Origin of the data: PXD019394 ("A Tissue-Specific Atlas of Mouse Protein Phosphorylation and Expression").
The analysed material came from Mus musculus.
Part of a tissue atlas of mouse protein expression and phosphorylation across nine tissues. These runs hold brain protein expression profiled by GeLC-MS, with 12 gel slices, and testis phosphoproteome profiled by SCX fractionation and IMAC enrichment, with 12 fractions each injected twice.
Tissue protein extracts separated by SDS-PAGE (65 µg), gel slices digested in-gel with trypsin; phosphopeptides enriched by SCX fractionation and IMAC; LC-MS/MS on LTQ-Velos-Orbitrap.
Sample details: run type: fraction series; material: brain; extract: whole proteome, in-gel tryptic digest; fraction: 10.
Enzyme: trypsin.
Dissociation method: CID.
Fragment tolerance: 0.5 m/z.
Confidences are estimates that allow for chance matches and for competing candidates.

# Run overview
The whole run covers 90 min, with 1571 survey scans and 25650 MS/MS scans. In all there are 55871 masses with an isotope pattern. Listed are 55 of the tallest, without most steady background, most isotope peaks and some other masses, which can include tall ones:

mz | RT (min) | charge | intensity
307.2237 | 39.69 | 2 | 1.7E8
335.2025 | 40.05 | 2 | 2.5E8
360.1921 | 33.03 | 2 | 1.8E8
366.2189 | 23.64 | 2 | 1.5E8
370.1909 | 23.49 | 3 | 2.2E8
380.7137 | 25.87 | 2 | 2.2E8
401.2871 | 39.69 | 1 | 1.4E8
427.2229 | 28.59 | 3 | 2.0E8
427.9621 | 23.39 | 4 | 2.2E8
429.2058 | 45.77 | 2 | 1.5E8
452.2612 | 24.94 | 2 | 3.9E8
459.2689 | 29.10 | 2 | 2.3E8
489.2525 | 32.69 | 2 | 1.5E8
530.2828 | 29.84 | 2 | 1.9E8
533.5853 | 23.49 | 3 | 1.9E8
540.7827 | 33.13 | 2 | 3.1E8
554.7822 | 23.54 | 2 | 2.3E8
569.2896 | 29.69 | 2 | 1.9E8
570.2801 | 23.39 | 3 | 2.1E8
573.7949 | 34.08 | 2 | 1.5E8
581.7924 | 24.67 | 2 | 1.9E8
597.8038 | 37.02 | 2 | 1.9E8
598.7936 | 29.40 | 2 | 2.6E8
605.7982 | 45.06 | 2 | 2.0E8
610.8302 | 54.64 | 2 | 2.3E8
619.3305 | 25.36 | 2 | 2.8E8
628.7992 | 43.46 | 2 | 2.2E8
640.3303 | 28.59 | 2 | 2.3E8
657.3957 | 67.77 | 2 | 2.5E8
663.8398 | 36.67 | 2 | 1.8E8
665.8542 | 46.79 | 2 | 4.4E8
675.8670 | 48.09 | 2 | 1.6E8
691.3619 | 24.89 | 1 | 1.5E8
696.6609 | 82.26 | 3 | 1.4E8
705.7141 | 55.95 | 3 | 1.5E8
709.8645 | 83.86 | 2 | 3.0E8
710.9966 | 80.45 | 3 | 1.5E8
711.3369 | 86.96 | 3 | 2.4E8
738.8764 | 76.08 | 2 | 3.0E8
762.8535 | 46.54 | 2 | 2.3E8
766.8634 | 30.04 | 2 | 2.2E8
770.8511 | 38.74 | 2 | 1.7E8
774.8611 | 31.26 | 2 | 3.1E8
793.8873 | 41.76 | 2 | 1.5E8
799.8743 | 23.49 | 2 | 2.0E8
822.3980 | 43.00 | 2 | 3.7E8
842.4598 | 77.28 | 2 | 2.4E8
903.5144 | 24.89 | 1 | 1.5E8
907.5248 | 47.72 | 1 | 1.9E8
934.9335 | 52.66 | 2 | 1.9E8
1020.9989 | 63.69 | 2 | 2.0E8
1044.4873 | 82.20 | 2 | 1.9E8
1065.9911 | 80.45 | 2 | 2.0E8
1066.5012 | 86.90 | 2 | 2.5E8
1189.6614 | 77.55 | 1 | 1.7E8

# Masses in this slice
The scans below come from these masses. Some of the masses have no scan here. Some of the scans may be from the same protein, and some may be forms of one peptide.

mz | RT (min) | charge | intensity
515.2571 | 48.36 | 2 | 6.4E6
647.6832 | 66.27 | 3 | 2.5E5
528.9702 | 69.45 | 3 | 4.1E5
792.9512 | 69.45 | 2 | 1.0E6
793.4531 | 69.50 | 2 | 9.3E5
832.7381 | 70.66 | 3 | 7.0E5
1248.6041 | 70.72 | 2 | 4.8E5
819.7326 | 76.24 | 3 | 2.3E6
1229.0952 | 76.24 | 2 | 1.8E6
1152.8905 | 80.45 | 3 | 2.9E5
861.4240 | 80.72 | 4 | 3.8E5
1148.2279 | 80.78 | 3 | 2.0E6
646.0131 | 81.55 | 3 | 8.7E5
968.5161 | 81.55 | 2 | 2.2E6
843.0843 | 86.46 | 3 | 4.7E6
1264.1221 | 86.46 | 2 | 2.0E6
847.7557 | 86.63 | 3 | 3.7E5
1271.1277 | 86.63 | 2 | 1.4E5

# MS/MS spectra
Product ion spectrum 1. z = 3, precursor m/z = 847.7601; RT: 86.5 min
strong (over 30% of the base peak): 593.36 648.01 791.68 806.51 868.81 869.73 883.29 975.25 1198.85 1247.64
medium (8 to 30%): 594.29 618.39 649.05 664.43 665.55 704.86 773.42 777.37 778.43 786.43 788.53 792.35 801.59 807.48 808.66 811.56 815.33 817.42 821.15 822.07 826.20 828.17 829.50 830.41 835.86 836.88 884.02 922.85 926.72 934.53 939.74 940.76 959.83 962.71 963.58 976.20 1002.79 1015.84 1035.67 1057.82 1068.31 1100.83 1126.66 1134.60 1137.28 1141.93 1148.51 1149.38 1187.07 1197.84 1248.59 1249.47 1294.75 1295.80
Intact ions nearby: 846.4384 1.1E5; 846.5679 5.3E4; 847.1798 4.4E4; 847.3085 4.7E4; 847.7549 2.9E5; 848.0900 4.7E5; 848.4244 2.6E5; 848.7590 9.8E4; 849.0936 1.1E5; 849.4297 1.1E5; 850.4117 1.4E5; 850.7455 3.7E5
Plausible peptides:
* GQGVYLGMPGC[Propionamide]LPAYDALAGEFIK	85%
From: Endoplasmic reticulum resident protein 29 (Erp29, P57759)
Interpreted peaks:
593.36,y5
594.29,y5 13C
618.39,b6
648.01,y12 2+
664.43,y6
777.37,y7
778.43,y7 13C
791.68,y14 2+
806.51,b8
807.48,b8 13C
868.81,y16 2+
883.29,b17 2+
939.74,b18 2+
962.71,y18 2+
963.58,y9
975.25,b19 2+
1068.31,b21 2+
1100.83,y20 2+
1126.66,y10
1134.60,b11
1247.64,b12
1248.59,b12 13C
1294.75,y12
1295.80,y12 13C

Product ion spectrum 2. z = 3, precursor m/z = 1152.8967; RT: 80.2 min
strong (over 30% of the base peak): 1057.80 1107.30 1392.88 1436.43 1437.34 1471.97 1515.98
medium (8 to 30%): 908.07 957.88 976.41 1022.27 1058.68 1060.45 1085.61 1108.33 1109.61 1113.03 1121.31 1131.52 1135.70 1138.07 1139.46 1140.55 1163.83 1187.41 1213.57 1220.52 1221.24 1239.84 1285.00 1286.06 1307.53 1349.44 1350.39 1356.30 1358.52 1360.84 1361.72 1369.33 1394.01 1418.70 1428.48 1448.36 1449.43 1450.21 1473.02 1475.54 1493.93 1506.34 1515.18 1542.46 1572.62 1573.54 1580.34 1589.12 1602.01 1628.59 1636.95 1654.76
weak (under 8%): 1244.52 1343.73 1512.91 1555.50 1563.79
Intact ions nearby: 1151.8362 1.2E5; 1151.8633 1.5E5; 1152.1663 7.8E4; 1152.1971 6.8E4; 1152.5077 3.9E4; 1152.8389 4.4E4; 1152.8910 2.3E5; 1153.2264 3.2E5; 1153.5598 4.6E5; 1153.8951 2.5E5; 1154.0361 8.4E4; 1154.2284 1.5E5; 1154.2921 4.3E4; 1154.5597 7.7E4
Plausible peptides:
* LAENSASSEELLVAEVGISDYGDKLNM[Oxidation]ELSEK	90%
From: Endoplasmic reticulum resident protein 29 (Erp29, P57759)
Interpreted peaks:
908.07,y16 2+
957.88,y17 2+ or y26 3+
1022.27,y18 2+
1057.80,y19 2+
1107.30,y20 2+
1131.52,b11
1163.83,y21 2+
1220.52,y22 2+
1239.84,b24 2+
1244.52,b12
1285.00,y23 2+
1343.73,b13
1349.44,y24 2+
1392.88,y25 2+
1436.43,y26 2+
1471.97,y27 2+
1515.18,y28 2+
1572.62,y29 2+
1636.95,y30 2+

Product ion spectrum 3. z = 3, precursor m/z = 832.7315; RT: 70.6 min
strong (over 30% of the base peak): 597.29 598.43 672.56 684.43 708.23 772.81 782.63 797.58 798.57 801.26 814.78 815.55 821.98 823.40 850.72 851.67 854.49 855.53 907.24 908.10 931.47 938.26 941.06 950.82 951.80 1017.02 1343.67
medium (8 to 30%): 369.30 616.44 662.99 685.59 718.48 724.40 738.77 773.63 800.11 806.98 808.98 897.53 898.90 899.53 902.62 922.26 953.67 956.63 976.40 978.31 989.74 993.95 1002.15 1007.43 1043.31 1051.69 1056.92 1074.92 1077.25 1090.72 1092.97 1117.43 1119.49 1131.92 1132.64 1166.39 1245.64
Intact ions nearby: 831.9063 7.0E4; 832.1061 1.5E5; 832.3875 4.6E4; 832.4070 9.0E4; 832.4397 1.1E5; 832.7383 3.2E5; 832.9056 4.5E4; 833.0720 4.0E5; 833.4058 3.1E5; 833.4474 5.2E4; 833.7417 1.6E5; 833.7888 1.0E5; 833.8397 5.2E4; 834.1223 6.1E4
Plausible peptides:
* LAENSASSEELLVAEVGISDYGDK	90%
From: Endoplasmic reticulum resident protein 29 (Erp29, P57759)
Interpreted peaks:
597.29,y5
672.56,b13 2+
684.43,y6
685.59,y6 13C
708.23,b14 2+
772.81,b15 2+
797.58,y7
821.98,b16 2+
850.72,b17 2+
854.49,y8
855.53,y8 13C
907.24,b18 2+
950.82,b19 2+
953.67,y9
1343.67,b13

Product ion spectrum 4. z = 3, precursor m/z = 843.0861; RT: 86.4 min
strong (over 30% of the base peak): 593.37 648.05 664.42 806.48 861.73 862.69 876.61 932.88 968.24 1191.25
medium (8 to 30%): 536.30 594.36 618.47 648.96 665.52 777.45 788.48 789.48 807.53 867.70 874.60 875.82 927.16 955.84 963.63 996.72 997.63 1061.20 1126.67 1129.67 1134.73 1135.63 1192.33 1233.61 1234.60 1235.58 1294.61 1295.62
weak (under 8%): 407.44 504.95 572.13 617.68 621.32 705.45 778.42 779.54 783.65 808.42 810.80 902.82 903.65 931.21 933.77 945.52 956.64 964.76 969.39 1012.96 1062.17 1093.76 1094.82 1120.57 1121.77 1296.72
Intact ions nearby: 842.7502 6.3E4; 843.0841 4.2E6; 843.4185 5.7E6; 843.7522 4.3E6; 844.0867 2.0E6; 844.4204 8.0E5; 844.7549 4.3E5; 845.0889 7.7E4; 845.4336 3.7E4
Compared with scan 1, the neutral mass is about 14.02 Da lighter. Recurring here: that scan's b8, y5, y6, y7, y9, y10, y12 and y12 2+. Moved by the same mass, divided by the ion's charge: scan 1's b11 to 1120.57, b12 to 1233.61, b17 2+ to 875.82, b18 2+ to 932.88, b19 2+ to 968.24.
Plausible peptides:
* GQGVYLGMPGC[Carbamidomethyl]LPAYDALAGEFIK	99%
From: Endoplasmic reticulum resident protein 29 (Erp29, P57759)
Interpreted peaks:
407.44,y3
536.30,y4
593.37,y5
594.36,y5 13C
618.47,b6
648.05,y12 2+
664.42,y6
665.52,y6 13C
777.45,y7
788.48,b8-H2O
806.48,b8
807.53,b8 13C
861.73,y16 2+
875.82,b17 2+
927.16,y17 2+
932.88,b18 2+
945.52,y9-H2O
955.84,y18 2+
963.63,y9
964.76,y9 13C
968.24,b19 2+
996.72,b20 2+
1061.20,b21 2+
1093.76,y20 2+
1120.57,b11
1126.67,y10
1134.73,b22 2+
1191.25,b23 2+
1233.61,b12
1234.60,b12 13C
1294.61,y12
1295.62,y12 13C

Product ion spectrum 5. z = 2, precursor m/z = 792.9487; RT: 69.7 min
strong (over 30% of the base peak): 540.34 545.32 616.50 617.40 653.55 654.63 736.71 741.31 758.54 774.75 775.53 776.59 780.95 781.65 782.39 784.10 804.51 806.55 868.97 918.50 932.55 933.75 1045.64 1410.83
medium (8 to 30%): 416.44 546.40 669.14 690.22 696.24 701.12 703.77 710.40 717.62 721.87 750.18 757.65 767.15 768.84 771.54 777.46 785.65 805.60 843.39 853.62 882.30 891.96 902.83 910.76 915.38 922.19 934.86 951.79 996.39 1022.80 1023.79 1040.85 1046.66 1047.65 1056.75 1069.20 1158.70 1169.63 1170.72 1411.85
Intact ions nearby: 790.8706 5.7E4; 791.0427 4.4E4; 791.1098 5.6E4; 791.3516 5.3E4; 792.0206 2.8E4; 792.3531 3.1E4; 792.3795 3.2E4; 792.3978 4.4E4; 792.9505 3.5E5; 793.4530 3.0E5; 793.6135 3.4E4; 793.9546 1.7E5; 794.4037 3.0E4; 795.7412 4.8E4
Plausible peptides:
* AELLLLQSTAEQLR	99%
From: Neuronal pentraxin receptor (Nptxr, Q99J85)
Interpreted peaks:
416.44,y3
540.34,b5
545.32,y4
616.50,y5
653.55,b6
654.63,b6 13C
717.62,y6
757.65,y13 2+
781.65,b7
784.10,prec-H2O 2+
804.51,y7
805.60,y7 13C
932.55,y8
1022.80,b10-H2O
1040.85,b10
1045.64,y9
1046.66,y9 13C
1158.70,y10
1169.63,b11
1410.83,b13
1411.85,b13 13C

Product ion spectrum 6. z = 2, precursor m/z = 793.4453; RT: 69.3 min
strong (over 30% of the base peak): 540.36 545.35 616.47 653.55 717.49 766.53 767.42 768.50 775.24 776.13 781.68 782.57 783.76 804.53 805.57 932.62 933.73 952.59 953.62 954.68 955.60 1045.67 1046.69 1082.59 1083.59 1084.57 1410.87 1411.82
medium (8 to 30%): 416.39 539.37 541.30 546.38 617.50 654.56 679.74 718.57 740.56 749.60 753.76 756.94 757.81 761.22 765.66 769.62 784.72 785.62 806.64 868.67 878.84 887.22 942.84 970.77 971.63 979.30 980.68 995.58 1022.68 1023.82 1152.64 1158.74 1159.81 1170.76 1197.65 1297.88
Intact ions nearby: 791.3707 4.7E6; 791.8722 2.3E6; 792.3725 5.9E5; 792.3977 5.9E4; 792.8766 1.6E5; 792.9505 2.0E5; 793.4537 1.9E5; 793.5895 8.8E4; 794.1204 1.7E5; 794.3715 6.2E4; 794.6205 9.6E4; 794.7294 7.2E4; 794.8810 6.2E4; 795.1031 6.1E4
Compared with scan 5, this peptide measures about 0.99 Da heavier. The peaks in common include scan 5's b5, b6, y3, y4, y5, y6 and y7.
Plausible peptides:
* AELLLLQ[Deamidated]STAEQLR	70%
* AELLLLQSTAEQLR picked at isotope +1	15%
From: Neuronal pentraxin receptor (Nptxr, Q99J85)
Interpreted peaks for the first candidate:
416.39,y3
540.36,b5
545.35,y4
546.38,y4 13C
616.47,y5
617.50,y5 13C
653.55,b6
717.49,y6
718.57,y6 13C
804.53,y7
805.57,y7 13C
952.59,b9-H2O
953.62,b9-NH3
970.77,b9
1046.69,y9
1152.64,b11-H2O
1170.76,b11

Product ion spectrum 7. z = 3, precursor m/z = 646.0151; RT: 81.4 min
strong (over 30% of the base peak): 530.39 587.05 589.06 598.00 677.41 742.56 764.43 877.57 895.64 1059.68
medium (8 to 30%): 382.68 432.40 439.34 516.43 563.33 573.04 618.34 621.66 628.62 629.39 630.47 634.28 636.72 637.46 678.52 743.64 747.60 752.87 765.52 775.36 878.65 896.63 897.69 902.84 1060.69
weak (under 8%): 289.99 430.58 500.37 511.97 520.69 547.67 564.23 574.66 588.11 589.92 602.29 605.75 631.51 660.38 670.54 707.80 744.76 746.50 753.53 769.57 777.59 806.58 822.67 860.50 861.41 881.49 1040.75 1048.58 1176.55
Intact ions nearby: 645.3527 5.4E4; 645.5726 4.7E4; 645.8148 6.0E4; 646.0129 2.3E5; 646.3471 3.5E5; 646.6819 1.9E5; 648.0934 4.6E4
Plausible peptides:
* TPGIIFIPGYLSNMN[Deamidated]GIK	85%
From: Palmitoyl-protein thioesterase ABHD10, mitochondrial (Abhd10, Q6PE15)
Interpreted peaks:
382.68,y7 2+
432.40,y4
439.34,y8 2+
511.97,y9-H2O 2+
530.39,b10 2+
563.33,y5
564.23,y5 13C
587.05,b11 2+
589.06,y11-H2O 2+
598.00,y11 2+
621.66,b12-H2O 2+
630.47,b12 2+
660.38,y6-NH3
677.41,y6
678.52,y6 13C
742.56,b7
743.64,b7 13C
746.50,y7-H2O
752.87,b14 2+
764.43,y7
765.52,y7 13C
877.57,y8
878.65,y8 13C
895.64,b17 2+
1059.68,b10
1060.69,b10 13C

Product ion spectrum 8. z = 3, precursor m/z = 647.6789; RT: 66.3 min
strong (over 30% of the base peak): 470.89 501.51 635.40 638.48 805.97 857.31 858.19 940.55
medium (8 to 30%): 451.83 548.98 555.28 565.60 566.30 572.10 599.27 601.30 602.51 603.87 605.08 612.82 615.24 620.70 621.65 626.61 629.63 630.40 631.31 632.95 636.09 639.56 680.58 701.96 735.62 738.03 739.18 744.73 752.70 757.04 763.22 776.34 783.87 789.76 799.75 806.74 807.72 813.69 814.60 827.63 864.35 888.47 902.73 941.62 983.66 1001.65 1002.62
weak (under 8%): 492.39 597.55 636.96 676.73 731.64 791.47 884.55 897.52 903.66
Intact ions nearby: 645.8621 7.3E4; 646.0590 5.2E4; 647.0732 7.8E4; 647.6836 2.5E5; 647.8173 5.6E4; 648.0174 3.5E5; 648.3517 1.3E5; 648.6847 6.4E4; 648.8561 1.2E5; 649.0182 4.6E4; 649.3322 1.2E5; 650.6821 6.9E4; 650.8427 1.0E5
Plausible peptides:
* IITVSSMLGVPAQEEAPAK	40%
From: Thiamine-triphosphatase (Thtpa, Q8JZL3), if the peptide is right
Interpreted peaks:
451.83,b9 2+
470.89,y9 2+
492.39,b10-H2O 2+
501.51,b10 2+
548.98,y11 2+
601.30,b6
858.19,y17 2+
884.55,b9-H2O
940.55,y9
941.62,y9 13C
1001.65,b10
1002.62,b10 13C

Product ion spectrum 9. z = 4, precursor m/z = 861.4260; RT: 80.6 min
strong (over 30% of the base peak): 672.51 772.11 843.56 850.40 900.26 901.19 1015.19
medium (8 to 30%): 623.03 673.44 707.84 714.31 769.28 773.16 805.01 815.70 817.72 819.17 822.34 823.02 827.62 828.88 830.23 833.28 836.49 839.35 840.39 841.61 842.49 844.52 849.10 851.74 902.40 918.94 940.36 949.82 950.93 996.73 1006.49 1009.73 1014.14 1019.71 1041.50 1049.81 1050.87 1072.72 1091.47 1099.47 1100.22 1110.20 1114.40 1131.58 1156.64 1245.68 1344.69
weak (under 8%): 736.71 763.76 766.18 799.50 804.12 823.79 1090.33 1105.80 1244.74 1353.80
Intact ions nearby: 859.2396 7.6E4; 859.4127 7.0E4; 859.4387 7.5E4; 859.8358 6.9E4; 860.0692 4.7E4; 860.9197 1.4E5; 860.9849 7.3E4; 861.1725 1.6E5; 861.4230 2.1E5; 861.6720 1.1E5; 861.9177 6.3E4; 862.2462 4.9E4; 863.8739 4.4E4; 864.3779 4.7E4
Plausible peptides:
* LAENSASSEELLVAEVGISDYGDKLN[Deamidated]MELSEK picked at isotope +1	50%
* LAENSASSEELLVAEVGISDYGDKLNMELSEK picked at isotope +2	40%
From: Endoplasmic reticulum resident protein 29 (Erp29, P57759)
Interpreted peaks for the first candidate:
772.11,y13 2+
850.40,b17 2+
900.26,y16 2+
1099.47,y20 2+
1131.58,b11
1244.74,b12
1353.80,b26 2+

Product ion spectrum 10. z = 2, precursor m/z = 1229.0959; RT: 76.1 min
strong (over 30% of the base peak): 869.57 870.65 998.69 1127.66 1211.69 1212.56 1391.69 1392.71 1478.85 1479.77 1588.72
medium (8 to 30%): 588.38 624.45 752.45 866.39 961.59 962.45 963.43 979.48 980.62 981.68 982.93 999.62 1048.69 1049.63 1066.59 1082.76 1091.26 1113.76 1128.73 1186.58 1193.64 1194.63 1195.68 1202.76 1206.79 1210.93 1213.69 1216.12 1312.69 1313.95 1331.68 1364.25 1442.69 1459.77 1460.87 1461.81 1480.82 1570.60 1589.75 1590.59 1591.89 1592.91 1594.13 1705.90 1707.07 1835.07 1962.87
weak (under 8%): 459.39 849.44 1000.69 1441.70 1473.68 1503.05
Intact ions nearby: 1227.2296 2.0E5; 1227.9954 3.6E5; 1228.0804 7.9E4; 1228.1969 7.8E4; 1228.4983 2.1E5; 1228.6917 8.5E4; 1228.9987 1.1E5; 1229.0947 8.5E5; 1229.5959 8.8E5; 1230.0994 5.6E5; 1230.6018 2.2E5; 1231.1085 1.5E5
Plausible peptides:
* EFFAEQNLSYTEEPLAEIAGAK	99%
From: Thiopurine S-methyltransferase (Tpmt, O55060)
Interpreted peaks:
459.39,y5
588.38,y6
624.45,b5
752.45,b6
849.44,b7-NH3
866.39,b7
869.57,y9
870.65,y9 13C
961.59,b8-H2O
979.48,b8
998.69,y10
999.62,y10 13C
1066.59,b9
1091.26,y20 2+
1127.66,y11
1128.73,y11 13C
1211.69,b10-H2O or y12-NH3
1312.69,b11-H2O
1391.69,y13
1392.71,y13 13C
1441.70,b12-H2O
1442.69,b12-NH3
1459.77,b12
1460.87,y14-H2O
1478.85,y14
1479.77,y14 13C
1588.72,b13
1589.75,b13 13C
1591.89,y15
1592.91,y15 13C
1705.90,y16
1707.07,y16 13C

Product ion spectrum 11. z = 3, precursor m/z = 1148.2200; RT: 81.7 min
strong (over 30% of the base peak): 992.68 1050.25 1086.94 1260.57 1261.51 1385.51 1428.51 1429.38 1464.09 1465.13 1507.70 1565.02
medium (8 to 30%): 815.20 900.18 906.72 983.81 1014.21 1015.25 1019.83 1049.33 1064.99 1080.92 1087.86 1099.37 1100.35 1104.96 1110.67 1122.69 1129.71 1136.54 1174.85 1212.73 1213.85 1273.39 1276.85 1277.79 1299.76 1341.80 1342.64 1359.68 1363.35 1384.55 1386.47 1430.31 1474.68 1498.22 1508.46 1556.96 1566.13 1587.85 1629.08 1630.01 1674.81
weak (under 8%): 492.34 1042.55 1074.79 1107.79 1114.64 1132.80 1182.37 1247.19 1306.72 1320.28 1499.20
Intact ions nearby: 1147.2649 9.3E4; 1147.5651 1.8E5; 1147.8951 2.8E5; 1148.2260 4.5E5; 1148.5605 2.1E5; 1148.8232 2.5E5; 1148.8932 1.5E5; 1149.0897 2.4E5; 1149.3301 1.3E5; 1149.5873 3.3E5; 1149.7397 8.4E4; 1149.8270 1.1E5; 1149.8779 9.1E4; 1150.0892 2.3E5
Plausible peptides:
* LAENSASSEELLVAEVGISDYGDKLN[Deamidated]MELSEK picked at isotope +1	65%
* LAEN[Deamidated]SASSEELLVAEVGISDYGDKLN[Deamidated]MELSEK	20%
From: Endoplasmic reticulum resident protein 29 (Erp29, P57759)
Interpreted peaks for the first candidate:
1050.25,y19 2+
1086.94,y30 3+
1114.64,b11-NH3
1212.73,y22 2+
1341.80,y24 2+
1385.51,y25 2+
1428.51,y26 2+
1464.09,y27 2+
1474.68,b28-H2O 2+
1507.70,y28 2+
1565.02,y29 2+
1629.08,y30 2+

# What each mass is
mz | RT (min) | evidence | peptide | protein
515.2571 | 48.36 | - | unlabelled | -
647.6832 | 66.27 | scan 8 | IITVSSMLGVPAQEEAPAK (only a guess) | Thtpa, if the peptide is right
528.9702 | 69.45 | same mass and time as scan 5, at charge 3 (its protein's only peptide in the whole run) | AELLLLQSTAEQLR | Nptxr (rests on one peptide)
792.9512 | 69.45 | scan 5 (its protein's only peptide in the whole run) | AELLLLQSTAEQLR | Nptxr (rests on one peptide)
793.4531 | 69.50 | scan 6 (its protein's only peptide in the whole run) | AELLLLQ[Deamidated]STAEQLR (uncertain) | Nptxr (rests on one peptide)
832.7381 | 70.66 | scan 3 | LAENSASSEELLVAEVGISDYGDK | Erp29
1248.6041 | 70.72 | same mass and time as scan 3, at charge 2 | LAENSASSEELLVAEVGISDYGDK | Erp29
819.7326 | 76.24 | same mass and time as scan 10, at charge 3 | EFFAEQNLSYTEEPLAEIAGAK | Tpmt
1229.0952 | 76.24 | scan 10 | EFFAEQNLSYTEEPLAEIAGAK | Tpmt
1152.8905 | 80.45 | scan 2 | LAENSASSEELLVAEVGISDYGDKLNM[Oxidation]ELSEK | Erp29
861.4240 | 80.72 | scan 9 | LAENSASSEELLVAEVGISDYGDKLN[Deamidated]MELSEK picked at isotope +1 (uncertain) | Erp29
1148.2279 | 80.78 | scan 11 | LAENSASSEELLVAEVGISDYGDKLN[Deamidated]MELSEK picked at isotope +1 (uncertain) | Erp29
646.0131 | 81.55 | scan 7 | TPGIIFIPGYLSNMN[Deamidated]GIK | Abhd10
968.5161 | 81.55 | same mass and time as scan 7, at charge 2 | TPGIIFIPGYLSNMN[Deamidated]GIK | Abhd10
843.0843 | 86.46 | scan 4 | GQGVYLGMPGC[Carbamidomethyl]LPAYDALAGEFIK | Erp29
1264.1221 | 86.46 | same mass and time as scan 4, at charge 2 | GQGVYLGMPGC[Carbamidomethyl]LPAYDALAGEFIK | Erp29
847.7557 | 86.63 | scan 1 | GQGVYLGMPGC[Propionamide]LPAYDALAGEFIK | Erp29
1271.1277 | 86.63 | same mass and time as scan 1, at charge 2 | GQGVYLGMPGC[Propionamide]LPAYDALAGEFIK | Erp29

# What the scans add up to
- Scans 1, 2, 3, 4, 9 and 11: 3 peptides of Endoplasmic reticulum resident protein 29 (Erp29, P57759). These scans cover residues 78-109 and 149-172 of its 262 residues.